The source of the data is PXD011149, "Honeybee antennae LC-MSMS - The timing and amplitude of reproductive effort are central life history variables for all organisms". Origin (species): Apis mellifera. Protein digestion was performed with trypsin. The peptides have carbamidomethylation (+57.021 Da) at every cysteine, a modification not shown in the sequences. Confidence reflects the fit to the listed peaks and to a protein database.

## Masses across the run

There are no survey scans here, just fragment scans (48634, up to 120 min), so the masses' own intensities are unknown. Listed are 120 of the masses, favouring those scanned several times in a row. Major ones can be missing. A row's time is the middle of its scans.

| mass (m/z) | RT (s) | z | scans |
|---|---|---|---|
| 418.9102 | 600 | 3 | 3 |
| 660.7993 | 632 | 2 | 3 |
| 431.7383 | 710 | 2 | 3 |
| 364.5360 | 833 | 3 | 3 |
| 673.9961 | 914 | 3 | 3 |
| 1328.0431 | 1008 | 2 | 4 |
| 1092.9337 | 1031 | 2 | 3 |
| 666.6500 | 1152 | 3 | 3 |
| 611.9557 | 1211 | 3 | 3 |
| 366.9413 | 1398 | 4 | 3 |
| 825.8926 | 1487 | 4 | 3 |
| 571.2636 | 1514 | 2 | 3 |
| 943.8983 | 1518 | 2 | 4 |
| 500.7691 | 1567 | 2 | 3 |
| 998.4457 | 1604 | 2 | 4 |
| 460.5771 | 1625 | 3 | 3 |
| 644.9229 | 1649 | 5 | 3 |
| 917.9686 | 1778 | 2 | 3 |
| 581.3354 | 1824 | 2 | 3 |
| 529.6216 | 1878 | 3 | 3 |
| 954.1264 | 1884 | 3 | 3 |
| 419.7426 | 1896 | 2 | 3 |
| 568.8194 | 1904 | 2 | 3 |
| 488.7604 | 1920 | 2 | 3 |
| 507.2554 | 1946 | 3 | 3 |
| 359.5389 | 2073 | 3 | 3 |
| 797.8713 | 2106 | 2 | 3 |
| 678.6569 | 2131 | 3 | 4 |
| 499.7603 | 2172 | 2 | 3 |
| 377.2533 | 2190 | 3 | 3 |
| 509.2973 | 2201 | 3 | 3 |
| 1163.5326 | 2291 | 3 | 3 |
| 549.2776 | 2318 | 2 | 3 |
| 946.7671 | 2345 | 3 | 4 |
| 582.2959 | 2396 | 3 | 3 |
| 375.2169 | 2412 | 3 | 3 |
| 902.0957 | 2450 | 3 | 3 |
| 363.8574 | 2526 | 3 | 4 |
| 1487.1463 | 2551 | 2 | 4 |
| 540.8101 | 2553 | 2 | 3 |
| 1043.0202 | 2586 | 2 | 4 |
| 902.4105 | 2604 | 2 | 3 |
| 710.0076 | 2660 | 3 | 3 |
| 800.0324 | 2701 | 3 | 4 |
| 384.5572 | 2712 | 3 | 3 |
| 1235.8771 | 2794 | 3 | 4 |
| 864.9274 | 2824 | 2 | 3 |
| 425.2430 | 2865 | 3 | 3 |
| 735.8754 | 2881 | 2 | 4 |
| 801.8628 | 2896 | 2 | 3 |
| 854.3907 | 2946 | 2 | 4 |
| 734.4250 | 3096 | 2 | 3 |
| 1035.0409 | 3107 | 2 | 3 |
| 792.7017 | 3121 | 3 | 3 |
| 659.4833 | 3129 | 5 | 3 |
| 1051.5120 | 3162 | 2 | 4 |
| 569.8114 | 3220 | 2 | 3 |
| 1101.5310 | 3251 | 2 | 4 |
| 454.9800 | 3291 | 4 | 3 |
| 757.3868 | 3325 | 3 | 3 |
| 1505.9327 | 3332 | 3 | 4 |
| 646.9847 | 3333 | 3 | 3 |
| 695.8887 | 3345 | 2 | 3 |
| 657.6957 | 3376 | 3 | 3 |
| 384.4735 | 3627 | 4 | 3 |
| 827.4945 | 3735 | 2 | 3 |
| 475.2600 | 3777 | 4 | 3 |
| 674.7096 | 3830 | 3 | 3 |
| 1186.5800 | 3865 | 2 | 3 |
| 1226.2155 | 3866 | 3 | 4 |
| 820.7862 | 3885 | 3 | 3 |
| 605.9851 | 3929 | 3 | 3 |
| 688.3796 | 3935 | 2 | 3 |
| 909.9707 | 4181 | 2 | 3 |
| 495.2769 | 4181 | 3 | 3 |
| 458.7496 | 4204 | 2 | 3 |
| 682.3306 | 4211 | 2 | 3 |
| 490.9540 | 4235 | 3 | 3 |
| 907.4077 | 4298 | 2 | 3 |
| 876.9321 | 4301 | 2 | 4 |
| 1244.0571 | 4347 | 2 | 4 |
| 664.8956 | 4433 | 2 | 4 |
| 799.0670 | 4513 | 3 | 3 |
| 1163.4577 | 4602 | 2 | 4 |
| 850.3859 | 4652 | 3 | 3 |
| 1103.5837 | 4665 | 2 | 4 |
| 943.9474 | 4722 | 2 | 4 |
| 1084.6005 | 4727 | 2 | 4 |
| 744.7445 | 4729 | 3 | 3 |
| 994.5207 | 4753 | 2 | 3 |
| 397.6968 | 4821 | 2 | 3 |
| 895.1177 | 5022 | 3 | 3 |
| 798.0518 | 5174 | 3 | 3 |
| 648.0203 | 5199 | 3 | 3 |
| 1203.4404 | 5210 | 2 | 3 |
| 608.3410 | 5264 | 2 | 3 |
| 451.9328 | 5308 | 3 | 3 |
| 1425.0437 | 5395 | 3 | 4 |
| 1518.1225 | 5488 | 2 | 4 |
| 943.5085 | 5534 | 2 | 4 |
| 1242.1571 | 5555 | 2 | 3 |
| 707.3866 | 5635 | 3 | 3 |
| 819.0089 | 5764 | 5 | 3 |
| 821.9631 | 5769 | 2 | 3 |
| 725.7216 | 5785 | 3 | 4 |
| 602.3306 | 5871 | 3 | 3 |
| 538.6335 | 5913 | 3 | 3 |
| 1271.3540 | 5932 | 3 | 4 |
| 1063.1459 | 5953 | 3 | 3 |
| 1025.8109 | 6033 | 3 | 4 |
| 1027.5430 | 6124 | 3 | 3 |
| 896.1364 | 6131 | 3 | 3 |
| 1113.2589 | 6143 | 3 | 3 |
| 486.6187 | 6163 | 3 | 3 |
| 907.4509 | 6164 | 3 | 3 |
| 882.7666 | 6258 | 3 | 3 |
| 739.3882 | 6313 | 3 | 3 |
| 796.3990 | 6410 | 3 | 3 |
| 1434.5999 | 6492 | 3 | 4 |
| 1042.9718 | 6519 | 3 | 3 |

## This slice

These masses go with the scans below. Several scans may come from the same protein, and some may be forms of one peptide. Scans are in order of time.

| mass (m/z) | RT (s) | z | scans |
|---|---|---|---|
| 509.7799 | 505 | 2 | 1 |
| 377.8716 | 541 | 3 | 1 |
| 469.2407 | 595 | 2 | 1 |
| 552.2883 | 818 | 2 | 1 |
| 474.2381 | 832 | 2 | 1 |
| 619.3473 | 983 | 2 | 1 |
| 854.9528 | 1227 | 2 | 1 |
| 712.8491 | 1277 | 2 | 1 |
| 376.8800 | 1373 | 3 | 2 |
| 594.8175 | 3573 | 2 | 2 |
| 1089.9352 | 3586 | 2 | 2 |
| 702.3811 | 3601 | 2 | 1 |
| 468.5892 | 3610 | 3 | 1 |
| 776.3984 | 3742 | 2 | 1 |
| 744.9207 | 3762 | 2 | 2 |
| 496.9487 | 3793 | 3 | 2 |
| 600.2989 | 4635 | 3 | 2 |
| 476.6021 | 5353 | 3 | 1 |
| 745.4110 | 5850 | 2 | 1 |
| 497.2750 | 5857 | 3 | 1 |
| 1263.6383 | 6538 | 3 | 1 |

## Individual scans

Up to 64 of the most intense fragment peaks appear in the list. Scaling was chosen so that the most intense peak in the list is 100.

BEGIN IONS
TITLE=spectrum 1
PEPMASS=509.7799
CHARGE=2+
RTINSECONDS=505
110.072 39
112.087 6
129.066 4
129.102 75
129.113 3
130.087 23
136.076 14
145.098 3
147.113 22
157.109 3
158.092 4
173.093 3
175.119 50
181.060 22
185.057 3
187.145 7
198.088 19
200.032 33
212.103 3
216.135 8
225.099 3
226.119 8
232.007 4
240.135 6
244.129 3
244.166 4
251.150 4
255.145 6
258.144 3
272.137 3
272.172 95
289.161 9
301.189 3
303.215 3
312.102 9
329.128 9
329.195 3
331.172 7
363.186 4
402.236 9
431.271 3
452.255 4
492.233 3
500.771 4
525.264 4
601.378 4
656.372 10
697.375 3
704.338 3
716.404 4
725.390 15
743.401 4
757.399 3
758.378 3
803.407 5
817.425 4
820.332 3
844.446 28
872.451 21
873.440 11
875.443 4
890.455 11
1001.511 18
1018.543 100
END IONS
ID: KRLEESEK
Reliability: medium
Other candidates: none in contention
From: Troponin T, skeletal muscle isoform X3 (411184, A0A7M7LPW7), if the peptide is right
Annotated peaks: 112.087: imm. R-NH3 | 129.102: y1-H2O | 129.113: imm. R | 130.087: y1-NH3 | 147.113: y1 | 258.144: y2-H2O | 363.186: y3 | 492.233: y4 | 500.771: p-H2O^2 | 656.372: b5 | 725.390: b6-H2O | 743.401: b6 | 872.451: b7 | 873.440: y7-NH3 | 890.455: y7

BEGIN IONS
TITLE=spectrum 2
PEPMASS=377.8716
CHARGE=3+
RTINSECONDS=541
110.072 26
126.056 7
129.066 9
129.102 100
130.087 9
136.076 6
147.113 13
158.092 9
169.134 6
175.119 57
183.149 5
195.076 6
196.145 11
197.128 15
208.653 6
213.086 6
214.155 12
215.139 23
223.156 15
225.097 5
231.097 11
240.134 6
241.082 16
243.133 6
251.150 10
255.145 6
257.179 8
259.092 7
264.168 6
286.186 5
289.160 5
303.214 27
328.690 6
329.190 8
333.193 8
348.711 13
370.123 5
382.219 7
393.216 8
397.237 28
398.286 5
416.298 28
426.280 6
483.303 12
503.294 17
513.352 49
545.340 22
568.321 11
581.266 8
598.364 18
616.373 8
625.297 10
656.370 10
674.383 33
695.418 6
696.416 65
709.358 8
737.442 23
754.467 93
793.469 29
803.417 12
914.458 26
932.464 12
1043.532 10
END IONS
ID: AKEEEELKR
Reliability: high
Other candidates: none in contention
From: Troponin T, skeletal muscle isoform X3 (411184, A0A7M7LPW7)
Annotated peaks: 158.092: y1-NH3 | 175.119: y1 | 208.653: y3^2 | 264.168: y4-H2O^2 | 286.186: y2-NH3 | 303.214: y2 | 328.690: y5-H2O^2 | 393.216: y6-H2O^2 | 398.286: y3-H2O | 416.298: y3 | 545.340: y4 | 656.370: y5-H2O | 674.383: y5 | 914.458: y7-H2O | 932.464: y7 | 1043.532: y8-NH3

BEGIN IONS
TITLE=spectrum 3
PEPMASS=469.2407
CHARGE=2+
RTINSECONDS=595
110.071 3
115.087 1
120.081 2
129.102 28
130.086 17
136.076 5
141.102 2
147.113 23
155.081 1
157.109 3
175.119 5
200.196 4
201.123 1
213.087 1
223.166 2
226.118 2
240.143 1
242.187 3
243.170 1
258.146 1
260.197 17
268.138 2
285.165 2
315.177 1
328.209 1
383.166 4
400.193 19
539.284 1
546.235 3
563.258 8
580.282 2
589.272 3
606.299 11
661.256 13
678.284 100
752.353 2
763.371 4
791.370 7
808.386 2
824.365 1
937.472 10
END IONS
ID: RQDYDLK
Reliability: high
Other candidates: none in contention
From: Troponin T, skeletal muscle isoform X3 (411184, A0A7M7LPW7)
Annotated peaks: 129.102: y1-H2O | 130.086: y1-NH3 | 136.076: imm. Y | 147.113: y1 | 242.187: y2-H2O | 243.170: y2-NH3 | 260.197: y2 | 268.138: b2-NH3 | 285.165: b2 | 383.166: b3-NH3 | 400.193: b3 | 546.235: b4-NH3 | 563.258: b4 | 661.256: b5-NH3 | 678.284: b5 | 763.371: a6 | 791.370: b6 | 937.472: p

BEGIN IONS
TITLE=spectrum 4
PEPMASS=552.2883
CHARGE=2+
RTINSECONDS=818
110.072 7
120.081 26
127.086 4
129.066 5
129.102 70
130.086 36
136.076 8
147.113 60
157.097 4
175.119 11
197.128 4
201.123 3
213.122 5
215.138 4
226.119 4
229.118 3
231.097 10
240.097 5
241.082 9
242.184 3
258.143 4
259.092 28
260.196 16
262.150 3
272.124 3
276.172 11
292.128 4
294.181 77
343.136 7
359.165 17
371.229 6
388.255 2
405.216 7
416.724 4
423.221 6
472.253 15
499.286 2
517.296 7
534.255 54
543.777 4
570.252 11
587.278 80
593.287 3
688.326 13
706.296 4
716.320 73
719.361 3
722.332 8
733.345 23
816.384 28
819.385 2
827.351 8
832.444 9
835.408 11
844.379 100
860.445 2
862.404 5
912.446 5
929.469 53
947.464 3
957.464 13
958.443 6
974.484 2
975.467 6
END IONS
ID: RSDLDEQLK
Reliability: high
Other candidates: none in contention
From: Troponin T, skeletal muscle isoform X3 (411184, A0A7M7LPW7)
Annotated peaks: 129.102: y1-H2O | 130.086: y1-NH3 | 147.113: y1 | 201.123: int DL-CO | 229.118: int DL | 242.184: y2-H2O | 260.196: y2 | 359.165: b3 | 371.229: y3-NH3 | 388.255: y3 | 472.253: b4 | 499.286: y4-H2O | 517.296: y4 | 543.777: p-NH3^2 | 570.252: b5-NH3 | 587.278: b5 | 688.326: a6 | 716.320: b6 | 816.384: a7 | 827.351: b7-NH3 | 844.379: b7 | 860.445: y7 | 929.469: a8 | 947.464: y8 | 957.464: b8

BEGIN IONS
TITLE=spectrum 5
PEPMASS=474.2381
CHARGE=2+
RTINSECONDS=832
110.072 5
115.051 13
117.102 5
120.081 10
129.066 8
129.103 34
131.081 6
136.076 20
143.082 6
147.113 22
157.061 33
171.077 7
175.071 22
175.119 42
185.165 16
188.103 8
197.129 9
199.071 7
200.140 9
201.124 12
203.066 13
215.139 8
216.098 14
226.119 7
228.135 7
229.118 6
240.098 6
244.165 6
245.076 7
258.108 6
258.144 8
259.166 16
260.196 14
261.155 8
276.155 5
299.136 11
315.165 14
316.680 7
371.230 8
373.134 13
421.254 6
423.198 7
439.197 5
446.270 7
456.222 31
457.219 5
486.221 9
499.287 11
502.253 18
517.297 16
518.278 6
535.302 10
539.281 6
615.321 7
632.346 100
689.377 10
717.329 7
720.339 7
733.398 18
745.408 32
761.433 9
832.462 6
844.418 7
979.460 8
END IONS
Compared with scan 4, this peptide measures about 156.10 Da lighter. The peaks in common include scan 4's y1, y2 and y4. Shifted by that mass: scan 4's b3 to 203.066 (b2 here).
ID: SDLDEQLK
Reliability: fairly high
Other candidates: none in contention
From: Troponin T, skeletal muscle isoform X3 (411184, A0A7M7LPW7)
Annotated peaks: 129.103: y1-H2O | 147.113: y1 | 175.071: a2 | 203.066: b2 | 260.196: y2 | 371.230: y3-NH3 | 499.287: y4-H2O | 517.297: y4 | 745.408: y6

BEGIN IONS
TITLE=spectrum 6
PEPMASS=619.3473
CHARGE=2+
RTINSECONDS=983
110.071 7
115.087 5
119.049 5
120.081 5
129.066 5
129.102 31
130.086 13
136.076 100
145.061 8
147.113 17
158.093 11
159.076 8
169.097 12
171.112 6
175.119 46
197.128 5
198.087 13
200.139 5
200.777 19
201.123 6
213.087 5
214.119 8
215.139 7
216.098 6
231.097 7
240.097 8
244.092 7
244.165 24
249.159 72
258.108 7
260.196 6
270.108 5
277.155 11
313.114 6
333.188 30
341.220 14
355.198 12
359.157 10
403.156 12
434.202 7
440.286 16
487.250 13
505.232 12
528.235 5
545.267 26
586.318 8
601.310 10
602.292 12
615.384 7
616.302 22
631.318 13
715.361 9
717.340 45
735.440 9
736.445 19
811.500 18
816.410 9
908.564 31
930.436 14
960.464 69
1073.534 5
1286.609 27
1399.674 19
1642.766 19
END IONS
ID: SNQPPVLVANAK
Reliability: fairly high
Other candidates: none in contention
From: Flocculation protein FLO11 isoform X1 (409093, A0A7M7M101)
Annotated peaks: 129.102: y1-H2O | 130.086: y1-NH3 | 147.113: y1 | 200.139: y2-H2O | 201.123: y2-NH3 | 313.114: b3-NH3 | 615.384: y6 | 811.500: y8 | 908.564: y9
Apparently also in the isolation window: YLGSTEVDQPK/2 at m/z 618.81, with 244.165: y2 | 277.155: b2 | 487.250: y4 | 586.318: y5 | 715.361: y6 | 816.410: y7 | 960.464: y9

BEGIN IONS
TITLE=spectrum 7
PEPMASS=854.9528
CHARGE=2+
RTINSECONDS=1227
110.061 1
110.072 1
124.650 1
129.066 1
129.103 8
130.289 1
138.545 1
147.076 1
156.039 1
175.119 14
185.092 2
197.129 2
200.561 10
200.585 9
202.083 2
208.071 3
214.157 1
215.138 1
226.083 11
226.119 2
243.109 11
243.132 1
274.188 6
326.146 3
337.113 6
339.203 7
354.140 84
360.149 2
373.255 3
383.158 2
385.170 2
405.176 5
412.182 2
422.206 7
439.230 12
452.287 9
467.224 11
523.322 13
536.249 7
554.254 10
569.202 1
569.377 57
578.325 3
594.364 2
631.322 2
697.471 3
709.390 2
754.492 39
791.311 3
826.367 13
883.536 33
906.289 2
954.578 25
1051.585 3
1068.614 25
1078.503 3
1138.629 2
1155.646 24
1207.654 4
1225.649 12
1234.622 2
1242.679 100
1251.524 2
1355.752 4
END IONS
ID: [Gln->pyro-Glu]-QNQISSNAEGKPVVVR
Reliability: high
Other candidates: none in contention
From: Flocculation protein FLO11 isoform X1 (409093, A0A7M7M101)
Annotated peaks: 175.119: y1 | 197.129: int PV | 202.083: int SN | 208.071: b2-H2O | 226.083: b2 | 243.109: int NQ | 274.188: y2 | 326.146: a3 | 337.113: b3-NH3 | 354.140: b3 | 360.149: int SSNA | 373.255: y3 | 439.230: a4 | 467.224: b4 | 536.249: b5-H2O | 554.254: b5 | 569.377: y5 | 578.325: y11^2 | 697.471: y6 | 754.492: y7 | 826.367: b8 | 883.536: y8 | 954.578: y9 | 1051.585: y10-NH3 | 1068.614: y10 | 1138.629: y11-NH3 | 1155.646: y11 | 1225.649: y12-NH3 | 1242.679: y12 | 1355.752: y13

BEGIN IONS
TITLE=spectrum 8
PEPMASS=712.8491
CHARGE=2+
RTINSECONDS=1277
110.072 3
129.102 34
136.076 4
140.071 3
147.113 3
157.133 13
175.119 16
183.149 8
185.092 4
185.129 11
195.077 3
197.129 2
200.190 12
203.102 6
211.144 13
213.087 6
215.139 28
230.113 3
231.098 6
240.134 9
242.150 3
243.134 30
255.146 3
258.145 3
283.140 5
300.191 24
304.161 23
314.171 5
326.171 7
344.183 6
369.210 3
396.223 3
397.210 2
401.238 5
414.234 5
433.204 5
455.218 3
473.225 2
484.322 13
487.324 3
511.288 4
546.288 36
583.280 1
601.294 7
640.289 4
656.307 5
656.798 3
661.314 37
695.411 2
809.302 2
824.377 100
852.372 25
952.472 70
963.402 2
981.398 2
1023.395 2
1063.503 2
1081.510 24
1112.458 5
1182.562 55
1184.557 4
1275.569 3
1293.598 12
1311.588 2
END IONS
ID: LETEKYDLEER
Reliability: high
Other candidates: none in contention
From: Troponin T, skeletal muscle isoform X3 (411184, A0A7M7LPW7)
Annotated peaks: 136.076: imm. Y | 175.119: y1 | 203.102: int ET-CO | 213.087: int ET-H2O | 215.139: a2 | 231.098: int ET | 240.134: int EK-H2O | 243.134: b2 | 258.145: int EK | 304.161: y2 | 326.171: b3-H2O | 344.183: b3 | 433.204: y3 | 473.225: b4 | 546.288: y4 | 656.307: y10^2 | 661.314: y5 | 824.377: y6 | 952.472: y7 | 1063.503: y8-H2O | 1081.510: y8 | 1182.562: y9 | 1293.598: y10-H2O

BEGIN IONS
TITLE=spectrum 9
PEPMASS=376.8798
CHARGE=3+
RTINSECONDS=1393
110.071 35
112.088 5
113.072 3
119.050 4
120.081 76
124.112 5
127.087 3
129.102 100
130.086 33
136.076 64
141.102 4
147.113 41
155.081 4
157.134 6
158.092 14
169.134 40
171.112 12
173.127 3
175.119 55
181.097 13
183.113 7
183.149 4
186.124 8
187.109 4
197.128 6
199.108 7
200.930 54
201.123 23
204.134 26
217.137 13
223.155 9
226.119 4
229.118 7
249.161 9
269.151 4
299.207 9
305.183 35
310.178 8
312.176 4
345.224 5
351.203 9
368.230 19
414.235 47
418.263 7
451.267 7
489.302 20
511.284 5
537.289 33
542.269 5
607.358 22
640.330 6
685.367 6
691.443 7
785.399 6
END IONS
ID: KGLDPEALTGK
Reliability: high
Other candidates: none in contention
From: Troponin T, skeletal muscle isoform X3 (411184, A0A7M7LPW7)
Annotated peaks: 129.102: y1-H2O | 130.086: y1-NH3 | 141.102: b3-H2O^2 | 147.113: y1 | 186.124: b2 | 187.109: y2-NH3 | 199.108: b4-NH3^2 | 201.123: y4-NH3^2 | 204.134: y2 | 299.207: b3 | 305.183: y3 | 414.235: b4 | 418.263: y4 | 489.302: y5 | 511.284: b5 | 640.330: b6

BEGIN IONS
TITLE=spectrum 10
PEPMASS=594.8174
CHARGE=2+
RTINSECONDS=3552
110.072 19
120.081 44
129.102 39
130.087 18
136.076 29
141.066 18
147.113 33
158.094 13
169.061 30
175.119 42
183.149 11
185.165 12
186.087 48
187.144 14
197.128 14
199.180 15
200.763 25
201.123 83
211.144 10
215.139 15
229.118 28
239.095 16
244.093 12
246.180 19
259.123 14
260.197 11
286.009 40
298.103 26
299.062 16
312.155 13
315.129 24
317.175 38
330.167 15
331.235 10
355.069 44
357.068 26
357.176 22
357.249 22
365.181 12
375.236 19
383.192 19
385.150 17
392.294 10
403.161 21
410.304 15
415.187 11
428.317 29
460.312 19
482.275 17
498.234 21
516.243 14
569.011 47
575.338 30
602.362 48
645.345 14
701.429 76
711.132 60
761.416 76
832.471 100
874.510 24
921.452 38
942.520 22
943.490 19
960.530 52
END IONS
ID: ANELWDTIVK
Reliability: high
Other candidates: none in contention
From: Troponin T, skeletal muscle isoform X3 (411184, A0A7M7LPW7)
Annotated peaks: 129.102: y1-H2O | 130.087: y1-NH3 | 147.113: y1 | 158.094: a2 | 169.061: b2-NH3 | 186.087: b2 | 246.180: y2 | 298.103: b3-NH3 | 312.155: int DTI-H2O | 315.129: b3 | 330.167: int DTI | 357.176: int NEL | 385.150: int WDT-H2O | 403.161: int WDT | 460.312: y4 | 516.243: int LWDT | 575.338: y5 | 761.416: y6 | 874.510: y7

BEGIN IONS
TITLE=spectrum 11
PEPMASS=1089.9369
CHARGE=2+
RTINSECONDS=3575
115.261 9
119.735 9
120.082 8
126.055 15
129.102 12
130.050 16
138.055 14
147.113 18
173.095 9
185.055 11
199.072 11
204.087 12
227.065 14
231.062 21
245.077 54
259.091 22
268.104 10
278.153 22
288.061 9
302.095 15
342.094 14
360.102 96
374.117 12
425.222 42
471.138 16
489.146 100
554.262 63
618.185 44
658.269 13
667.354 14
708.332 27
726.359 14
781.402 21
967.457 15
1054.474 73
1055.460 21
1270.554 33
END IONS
ID: [Acetyl]-SDDEEQYSESGENIEFMK
Reliability: high
Other candidates: none in contention
From: Troponin T, skeletal muscle isoform X3 (411184, A0A7M7LPW7)
Annotated peaks: 120.082: imm. F | 129.102: y1-H2O | 130.050: b1 | 147.113: y1 | 227.065: b2-H2O | 231.062: int DD | 245.077: b2 | 259.091: int EE | 278.153: y2 | 342.094: b3-H2O | 360.102: b3 | 374.117: int DEE | 425.222: y3 | 471.138: b4-H2O | 489.146: b4 | 554.262: y4 | 618.185: b5 | 667.354: y5 | 781.402: y6 | 967.457: y8 | 1054.474: y9 | 1270.554: y11

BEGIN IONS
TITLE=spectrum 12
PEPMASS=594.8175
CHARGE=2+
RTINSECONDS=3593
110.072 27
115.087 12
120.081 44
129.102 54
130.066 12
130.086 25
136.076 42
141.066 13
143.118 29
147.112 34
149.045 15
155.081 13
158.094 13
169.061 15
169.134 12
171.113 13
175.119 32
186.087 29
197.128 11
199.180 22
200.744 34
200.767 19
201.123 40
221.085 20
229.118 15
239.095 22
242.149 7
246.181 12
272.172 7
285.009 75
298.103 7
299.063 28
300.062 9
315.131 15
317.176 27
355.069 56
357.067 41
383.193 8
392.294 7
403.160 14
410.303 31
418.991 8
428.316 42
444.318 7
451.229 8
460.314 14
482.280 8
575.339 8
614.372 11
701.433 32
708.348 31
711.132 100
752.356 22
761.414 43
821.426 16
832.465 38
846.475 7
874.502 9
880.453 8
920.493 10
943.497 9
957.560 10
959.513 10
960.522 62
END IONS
The same precursor as scan 10. Shared peaks include scan 10's b2, b3, y1, y2, y4, y5, y6 and y7.
ID: ANELWDTIVK
Reliability: high
Other candidates: none in contention
From: Troponin T, skeletal muscle isoform X3 (411184, A0A7M7LPW7)
Annotated peaks: 129.102: y1-H2O | 130.086: y1-NH3 | 147.112: y1 | 158.094: a2 | 169.061: b2-NH3 | 186.087: b2 | 246.181: y2 | 298.103: b3-NH3 | 315.131: b3 | 460.314: y4 | 575.339: y5 | 761.414: y6 | 874.502: y7

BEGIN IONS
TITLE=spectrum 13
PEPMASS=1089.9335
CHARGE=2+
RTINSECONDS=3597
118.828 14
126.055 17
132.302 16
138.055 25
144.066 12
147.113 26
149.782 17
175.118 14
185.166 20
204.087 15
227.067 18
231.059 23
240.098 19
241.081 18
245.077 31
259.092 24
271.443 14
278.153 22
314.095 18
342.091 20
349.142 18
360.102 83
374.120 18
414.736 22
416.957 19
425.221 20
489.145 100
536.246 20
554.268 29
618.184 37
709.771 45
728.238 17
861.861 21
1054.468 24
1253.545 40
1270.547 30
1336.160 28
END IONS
The same precursor as scan 11 and at about the same time. Shared peaks include scan 11's b4, b5, y1, y2, y3, y4, y9 and y11.
ID: [Acetyl]-SDDEEQYSESGENIEFMK
Reliability: high
Other candidates: none in contention
From: Troponin T, skeletal muscle isoform X3 (411184, A0A7M7LPW7)
Annotated peaks: 147.113: y1 | 227.067: b2-H2O | 231.059: int DD | 241.081: int EE-H2O | 245.077: b2 | 259.092: int EE | 278.153: y2 | 342.091: b3-H2O | 360.102: b3 | 374.120: int DEE | 425.221: y3 | 489.145: b4 | 536.246: y4-H2O | 554.268: y4 | 618.184: b5 | 728.238: b6-H2O | 1054.468: y9 | 1253.545: y11-NH3 | 1270.547: y11

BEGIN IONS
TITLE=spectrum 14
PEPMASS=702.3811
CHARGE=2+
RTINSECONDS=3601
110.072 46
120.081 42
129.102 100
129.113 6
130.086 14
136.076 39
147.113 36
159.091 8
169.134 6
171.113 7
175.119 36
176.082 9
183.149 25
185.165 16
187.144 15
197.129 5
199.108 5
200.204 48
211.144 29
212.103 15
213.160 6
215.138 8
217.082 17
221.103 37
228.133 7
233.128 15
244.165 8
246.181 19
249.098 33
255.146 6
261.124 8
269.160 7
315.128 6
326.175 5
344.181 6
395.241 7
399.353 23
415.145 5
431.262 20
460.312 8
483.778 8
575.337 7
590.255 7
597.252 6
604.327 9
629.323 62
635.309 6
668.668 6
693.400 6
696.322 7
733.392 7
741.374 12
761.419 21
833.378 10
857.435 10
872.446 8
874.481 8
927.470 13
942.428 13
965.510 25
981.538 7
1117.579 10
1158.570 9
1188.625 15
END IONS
Against scan 12, this peptide measures about 215.13 Da heavier. The peaks in common include scan 12's y1, y2, y4, y5 and y6.
ID: SKANELWDTIVK
Reliability: high
Other candidates: none in contention
From: Troponin T, skeletal muscle isoform X3 (411184, A0A7M7LPW7)
Annotated peaks: 129.102: y1-H2O | 130.086: y1-NH3 | 147.113: y1 | 159.091: imm. W | 199.108: b2-NH3 | 246.181: y2 | 269.160: b3-H2O | 315.128: int ANE | 460.312: y4 | 575.337: y5 | 629.323: b11^2 | 761.419: y6 | 1117.579: y9 | 1158.570: b10 | 1188.625: y10

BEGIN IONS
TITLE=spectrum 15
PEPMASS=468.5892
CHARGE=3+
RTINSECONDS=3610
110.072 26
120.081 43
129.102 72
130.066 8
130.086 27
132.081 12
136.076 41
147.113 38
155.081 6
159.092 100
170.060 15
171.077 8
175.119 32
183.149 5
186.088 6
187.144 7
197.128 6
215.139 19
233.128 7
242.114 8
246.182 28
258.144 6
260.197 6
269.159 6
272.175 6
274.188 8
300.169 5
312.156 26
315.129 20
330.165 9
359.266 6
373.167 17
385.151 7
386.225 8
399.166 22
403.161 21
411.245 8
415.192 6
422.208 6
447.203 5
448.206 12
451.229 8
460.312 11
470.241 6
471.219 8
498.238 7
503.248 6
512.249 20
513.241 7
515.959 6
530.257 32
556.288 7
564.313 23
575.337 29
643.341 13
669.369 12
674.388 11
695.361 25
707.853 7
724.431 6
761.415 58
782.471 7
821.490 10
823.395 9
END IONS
The same neutral mass as scan 14, at another charge and at about the same time. Shared peaks include scan 14's y1, y2, y4, y5 and y6.
ID: SKANELWDTIVK
Reliability: high
Other candidates: none in contention
From: Troponin T, skeletal muscle isoform X3 (411184, A0A7M7LPW7)
Annotated peaks: 129.102: y1-H2O | 130.086: y1-NH3 | 147.113: y1 | 159.092: imm. W | 246.182: y2 | 269.159: b3-H2O | 312.156: int DTI-H2O | 315.129: int ANE | 330.165: int DTI | 359.266: y3 | 385.151: int WDT-H2O | 403.161: int WDT | 460.312: y4 | 512.249: b5-H2O | 530.257: b5 | 575.337: y5 | 643.341: b6 | 761.415: y6

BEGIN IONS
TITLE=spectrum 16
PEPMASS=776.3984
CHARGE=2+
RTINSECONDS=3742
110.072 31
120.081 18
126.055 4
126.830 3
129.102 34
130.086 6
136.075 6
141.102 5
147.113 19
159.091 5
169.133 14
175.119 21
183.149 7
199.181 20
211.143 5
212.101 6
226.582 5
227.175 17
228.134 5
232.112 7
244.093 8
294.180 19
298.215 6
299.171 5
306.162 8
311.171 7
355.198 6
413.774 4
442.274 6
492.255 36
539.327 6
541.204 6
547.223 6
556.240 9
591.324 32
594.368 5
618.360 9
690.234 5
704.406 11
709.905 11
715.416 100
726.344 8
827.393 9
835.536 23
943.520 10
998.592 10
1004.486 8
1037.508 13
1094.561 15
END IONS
ID: ILACGPITVADYMK
Reliability: high
Other candidates: none in contention
From: Protein arginine methyltransferase NDUFAF7 (LOC551492, A0A7M7H1E1)
Annotated peaks: 129.102: y1-H2O | 130.086: y1-NH3 | 136.075: imm. Y | 147.113: y1 | 199.181: a2 | 227.175: b2 | 298.215: b3 | 556.240: y4 | 726.344: y6 | 827.393: y7 | 1094.561: y10

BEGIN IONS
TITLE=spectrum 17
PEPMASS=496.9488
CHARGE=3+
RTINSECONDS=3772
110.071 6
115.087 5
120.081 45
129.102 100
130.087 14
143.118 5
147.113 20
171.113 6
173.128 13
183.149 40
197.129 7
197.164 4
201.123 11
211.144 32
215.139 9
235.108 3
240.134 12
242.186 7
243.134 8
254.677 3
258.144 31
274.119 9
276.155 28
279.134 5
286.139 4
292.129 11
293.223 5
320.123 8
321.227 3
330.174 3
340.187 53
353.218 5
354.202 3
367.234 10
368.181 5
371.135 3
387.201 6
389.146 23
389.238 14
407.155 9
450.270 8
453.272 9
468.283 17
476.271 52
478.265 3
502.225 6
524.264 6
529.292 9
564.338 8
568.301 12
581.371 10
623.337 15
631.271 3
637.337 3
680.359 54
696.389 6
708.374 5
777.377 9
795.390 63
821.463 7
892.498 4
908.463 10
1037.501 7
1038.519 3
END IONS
ID: IKPLEIDGFSIEK
Reliability: high
Other candidates: none in contention
From: Troponin T, skeletal muscle isoform X3 (411184, A0A7M7LPW7)
Annotated peaks: 120.081: imm. F | 129.102: y1-H2O | 130.087: y1-NH3 | 147.113: y1 | 173.128: int SI-CO | 183.149: int PL-CO | 201.123: int SI | 211.144: int PL | 215.139: int LE-CO | 235.108: int FS | 242.186: b2 | 243.134: int LE | 258.144: y2-H2O | 274.119: int GFS-H2O | 276.155: y2 | 286.139: int IDG | 292.129: int GFS | 320.123: int DGF | 321.227: b3-H2O | 340.187: int PLE | 389.238: y3 | 407.155: int DGFS | 453.272: int PLEI | 468.283: int KPLE | 476.271: y4 | 564.338: b5-NH3 | 568.301: int PLEID | 581.371: b5 | 623.337: y5 | 680.359: y6 | 777.377: y7-H2O | 795.390: y7 | 908.463: y8 | 1037.501: y9

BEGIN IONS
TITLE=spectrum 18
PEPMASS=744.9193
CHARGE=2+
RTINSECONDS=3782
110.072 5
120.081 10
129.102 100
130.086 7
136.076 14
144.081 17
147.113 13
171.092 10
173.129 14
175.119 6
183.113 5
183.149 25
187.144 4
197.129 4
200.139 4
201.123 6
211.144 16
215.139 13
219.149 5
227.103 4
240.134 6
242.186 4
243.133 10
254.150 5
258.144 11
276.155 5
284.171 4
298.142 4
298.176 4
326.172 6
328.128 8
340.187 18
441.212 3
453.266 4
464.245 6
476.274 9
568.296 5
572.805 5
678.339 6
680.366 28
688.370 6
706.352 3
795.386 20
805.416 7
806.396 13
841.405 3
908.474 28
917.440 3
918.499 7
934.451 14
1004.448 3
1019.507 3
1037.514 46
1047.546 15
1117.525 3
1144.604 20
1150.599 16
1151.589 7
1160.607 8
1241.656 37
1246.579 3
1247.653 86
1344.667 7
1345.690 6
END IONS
The same neutral mass as scan 17, at another charge and at about the same time. The peaks in common include that scan's b2, y1, y2, y4, y6, y7, y8 and y9.
ID: IKPLEIDGFSIEK
Reliability: high
Other candidates: none in contention
From: Troponin T, skeletal muscle isoform X3 (411184, A0A7M7LPW7)
Annotated peaks: 120.081: imm. F | 129.102: y1-H2O | 130.086: y1-NH3 | 147.113: y1 | 242.186: b2 | 258.144: y2-H2O | 276.155: y2 | 340.187: int PLE | 476.274: y4 | 568.296: int PLEID | 680.366: y6 | 688.370: y12^2 | 795.386: y7 | 908.474: y8 | 1019.507: y9-H2O | 1037.514: y9 | 1150.599: y10 | 1247.653: y11
Apparently also in the isolation window: VFPPEIVTQLGCK/2 at m/z 744.40, with 706.352: y6 | 1047.546: y9 | 1144.604: y10 | 1241.656: y11

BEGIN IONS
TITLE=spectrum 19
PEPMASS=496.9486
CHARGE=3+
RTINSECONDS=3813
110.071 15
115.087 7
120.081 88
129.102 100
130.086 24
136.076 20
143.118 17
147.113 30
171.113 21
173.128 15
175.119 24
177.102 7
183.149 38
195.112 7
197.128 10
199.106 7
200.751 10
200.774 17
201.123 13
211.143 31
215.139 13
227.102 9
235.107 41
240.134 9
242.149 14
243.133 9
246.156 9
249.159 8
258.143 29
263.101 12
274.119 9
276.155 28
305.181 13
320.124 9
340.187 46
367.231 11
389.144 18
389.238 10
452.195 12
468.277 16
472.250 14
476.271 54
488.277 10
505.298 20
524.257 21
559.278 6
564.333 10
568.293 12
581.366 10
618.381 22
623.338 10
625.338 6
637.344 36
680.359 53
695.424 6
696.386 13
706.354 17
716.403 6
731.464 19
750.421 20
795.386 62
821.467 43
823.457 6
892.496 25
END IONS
The same neutral mass as scan 18, in a different charge state. The peaks in common include that scan's y1, y2, y4, y6 and y7.
ID: IKPLEIDGFSIEK
Reliability: high
Other candidates: none in contention
From: Troponin T, skeletal muscle isoform X3 (411184, A0A7M7LPW7)
Annotated peaks: 120.081: imm. F | 129.102: y1-H2O | 130.086: y1-NH3 | 147.113: y1 | 258.143: y2-H2O | 276.155: y2 | 320.124: int DGF | 340.187: int PLE | 389.238: y3 | 468.277: int KPLE | 476.271: y4 | 564.333: b5-NH3 | 568.293: int PLEID | 581.366: b5 | 623.338: y5 | 680.359: y6 | 795.386: y7

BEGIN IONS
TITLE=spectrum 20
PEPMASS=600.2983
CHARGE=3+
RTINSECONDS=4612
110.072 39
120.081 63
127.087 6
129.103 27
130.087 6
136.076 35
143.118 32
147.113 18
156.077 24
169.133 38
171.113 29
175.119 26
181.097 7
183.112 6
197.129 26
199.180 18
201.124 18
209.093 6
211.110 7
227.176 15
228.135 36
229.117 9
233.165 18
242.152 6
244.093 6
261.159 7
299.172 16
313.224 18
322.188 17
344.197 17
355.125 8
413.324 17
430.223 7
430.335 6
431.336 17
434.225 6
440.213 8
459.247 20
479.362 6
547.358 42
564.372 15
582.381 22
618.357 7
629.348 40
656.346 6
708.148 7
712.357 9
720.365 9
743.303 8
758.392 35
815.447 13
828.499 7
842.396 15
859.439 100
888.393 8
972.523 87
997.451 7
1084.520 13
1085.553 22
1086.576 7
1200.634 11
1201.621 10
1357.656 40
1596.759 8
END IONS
ID: unassigned
A peptide near this m/z would explain some peaks: LGGIQQDILTEGLHFR/3 at m/z 599.66, with 171.113: b2 | 175.119: y1 | 228.135: b3 | 322.188: y2 | 459.247: y3 | 629.348: y5 | 758.392: y6 | 859.439: y7 | 972.523: y8 | 1200.634: y10

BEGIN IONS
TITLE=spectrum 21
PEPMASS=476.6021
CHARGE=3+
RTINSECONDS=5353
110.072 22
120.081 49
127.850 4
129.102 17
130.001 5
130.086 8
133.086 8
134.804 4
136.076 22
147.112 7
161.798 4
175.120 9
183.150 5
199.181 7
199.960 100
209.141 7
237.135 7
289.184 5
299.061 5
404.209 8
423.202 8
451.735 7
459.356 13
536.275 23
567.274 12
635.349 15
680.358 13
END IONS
ID: unknown

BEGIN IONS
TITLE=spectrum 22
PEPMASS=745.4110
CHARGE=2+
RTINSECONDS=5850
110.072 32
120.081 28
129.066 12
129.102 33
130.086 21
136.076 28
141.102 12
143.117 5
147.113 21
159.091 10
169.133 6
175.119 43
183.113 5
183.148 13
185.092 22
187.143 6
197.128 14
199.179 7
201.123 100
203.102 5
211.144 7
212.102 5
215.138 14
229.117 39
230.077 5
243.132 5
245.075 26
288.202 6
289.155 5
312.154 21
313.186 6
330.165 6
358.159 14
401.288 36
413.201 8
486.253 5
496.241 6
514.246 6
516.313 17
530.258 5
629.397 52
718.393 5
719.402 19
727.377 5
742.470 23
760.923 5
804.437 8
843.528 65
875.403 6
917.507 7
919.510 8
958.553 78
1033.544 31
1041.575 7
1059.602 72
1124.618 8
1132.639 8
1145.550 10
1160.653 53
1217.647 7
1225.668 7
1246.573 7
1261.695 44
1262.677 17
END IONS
ID: DITTTDTILDLIR
Reliability: high
Other candidates: none in contention
From: Amino acid transporter (LOC412382, A0A7M7TFC2)
Annotated peaks: 175.119: y1 | 185.092: int TT-H2O | 187.143: int IT-CO | 197.128: int IT-H2O | 201.123: a2 | 203.102: int TT | 215.138: int IT | 229.117: b2 | 288.202: y2 | 312.154: b3-H2O | 330.165: b3 | 401.288: y3 | 413.201: b4-H2O | 514.246: b5-H2O | 516.313: y4 | 629.397: y5 | 843.528: y7 | 958.553: y8 | 1059.602: y9 | 1160.653: y10 | 1261.695: y11

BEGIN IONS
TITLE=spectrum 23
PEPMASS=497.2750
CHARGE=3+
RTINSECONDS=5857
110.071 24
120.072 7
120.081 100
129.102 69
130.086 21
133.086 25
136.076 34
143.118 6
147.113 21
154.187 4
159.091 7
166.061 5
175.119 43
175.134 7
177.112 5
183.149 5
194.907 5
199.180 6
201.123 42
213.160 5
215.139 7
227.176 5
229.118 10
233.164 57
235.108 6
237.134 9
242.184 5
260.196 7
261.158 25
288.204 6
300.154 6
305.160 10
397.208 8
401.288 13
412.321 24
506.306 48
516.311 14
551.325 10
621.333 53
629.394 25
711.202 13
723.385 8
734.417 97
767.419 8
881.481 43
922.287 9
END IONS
Same neutral mass as scan 22, in a different charge state and at about the same time. The peaks in common include that scan's b2, y1, y2, y3, y4 and y5.
ID: DITTTDTILDLIR
Reliability: high
Other candidates: none in contention
From: Amino acid transporter (LOC412382, A0A7M7TFC2)
Annotated peaks: 175.119: y1 | 201.123: a2 | 229.118: b2 | 288.204: y2 | 401.288: y3 | 516.311: y4 | 629.394: y5

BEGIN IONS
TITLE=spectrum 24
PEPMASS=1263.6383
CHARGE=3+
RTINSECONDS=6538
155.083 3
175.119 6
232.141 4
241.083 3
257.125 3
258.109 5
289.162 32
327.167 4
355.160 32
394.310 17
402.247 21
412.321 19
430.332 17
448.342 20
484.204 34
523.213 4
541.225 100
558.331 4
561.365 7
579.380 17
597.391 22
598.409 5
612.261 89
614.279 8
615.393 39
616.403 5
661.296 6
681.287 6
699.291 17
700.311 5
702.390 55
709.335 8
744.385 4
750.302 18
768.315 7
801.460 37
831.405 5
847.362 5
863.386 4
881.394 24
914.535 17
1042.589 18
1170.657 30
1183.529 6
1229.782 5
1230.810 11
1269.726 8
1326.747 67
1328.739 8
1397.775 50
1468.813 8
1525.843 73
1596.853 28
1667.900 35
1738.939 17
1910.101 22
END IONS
ID: none found

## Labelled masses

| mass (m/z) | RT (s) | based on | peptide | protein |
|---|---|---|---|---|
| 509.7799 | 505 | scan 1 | KRLEESEK (uncertain) | Troponin T, skeletal muscle isoform X3 (A0A7M7LPW7), if the peptide is right |
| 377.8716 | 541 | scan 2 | AKEEEELKR | Troponin T, skeletal muscle isoform X3 (A0A7M7LPW7) |
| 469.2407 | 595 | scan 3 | RQDYDLK | Troponin T, skeletal muscle isoform X3 (A0A7M7LPW7) |
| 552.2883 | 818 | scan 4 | RSDLDEQLK | Troponin T, skeletal muscle isoform X3 (A0A7M7LPW7) |
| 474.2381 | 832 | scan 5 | SDLDEQLK | Troponin T, skeletal muscle isoform X3 (A0A7M7LPW7) |
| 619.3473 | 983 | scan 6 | SNQPPVLVANAK | Flocculation protein FLO11 isoform X1 (A0A7M7M101) |
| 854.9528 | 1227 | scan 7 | [Gln->pyro-Glu]-QNQISSNAEGKPVVVR | Flocculation protein FLO11 isoform X1 (A0A7M7M101) |
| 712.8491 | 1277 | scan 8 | LETEKYDLEER | Troponin T, skeletal muscle isoform X3 (A0A7M7LPW7) |
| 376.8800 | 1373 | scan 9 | KGLDPEALTGK | Troponin T, skeletal muscle isoform X3 (A0A7M7LPW7) |
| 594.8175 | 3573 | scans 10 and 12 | ANELWDTIVK | Troponin T, skeletal muscle isoform X3 (A0A7M7LPW7) |
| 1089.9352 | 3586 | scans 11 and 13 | [Acetyl]-SDDEEQYSESGENIEFMK | Troponin T, skeletal muscle isoform X3 (A0A7M7LPW7) |
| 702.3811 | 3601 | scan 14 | SKANELWDTIVK | Troponin T, skeletal muscle isoform X3 (A0A7M7LPW7) |
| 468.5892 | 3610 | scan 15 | SKANELWDTIVK | Troponin T, skeletal muscle isoform X3 (A0A7M7LPW7) |
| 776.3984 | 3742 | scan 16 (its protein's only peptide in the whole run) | ILACGPITVADYMK | Protein arginine methyltransferase NDUFAF7 (A0A7M7H1E1) (rests on one peptide) |
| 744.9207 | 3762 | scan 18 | IKPLEIDGFSIEK | Troponin T, skeletal muscle isoform X3 (A0A7M7LPW7) |
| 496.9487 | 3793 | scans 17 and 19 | IKPLEIDGFSIEK | Troponin T, skeletal muscle isoform X3 (A0A7M7LPW7) |
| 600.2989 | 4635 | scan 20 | unknown | - |
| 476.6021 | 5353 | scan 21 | unknown | - |
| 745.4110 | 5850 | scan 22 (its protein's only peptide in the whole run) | DITTTDTILDLIR | Amino acid transporter (A0A7M7TFC2) (rests on one peptide) |
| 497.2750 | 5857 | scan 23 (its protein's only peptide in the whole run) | DITTTDTILDLIR | Amino acid transporter (A0A7M7TFC2) (rests on one peptide) |
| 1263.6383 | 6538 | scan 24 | unknown | - |

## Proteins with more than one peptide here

- Scans 2, 3, 4, 5, 8, 9, 10, 11, 12, 13, 14, 15, 17, 18 and 19: 10 peptides of Troponin T, skeletal muscle isoform X3 (411184, A0A7M7LPW7). These scans cover residues 2-19, 25-33, 44-52, 163-175, 178-200, 203-209 and 226-236 of its 385 residues. Scan 1 may belong here too.
- Scans 6 and 7: 2 peptides of Flocculation protein FLO11 isoform X1 (409093, A0A7M7M101). These scans cover residues 138-153 and 433-444 of its 1153 residues.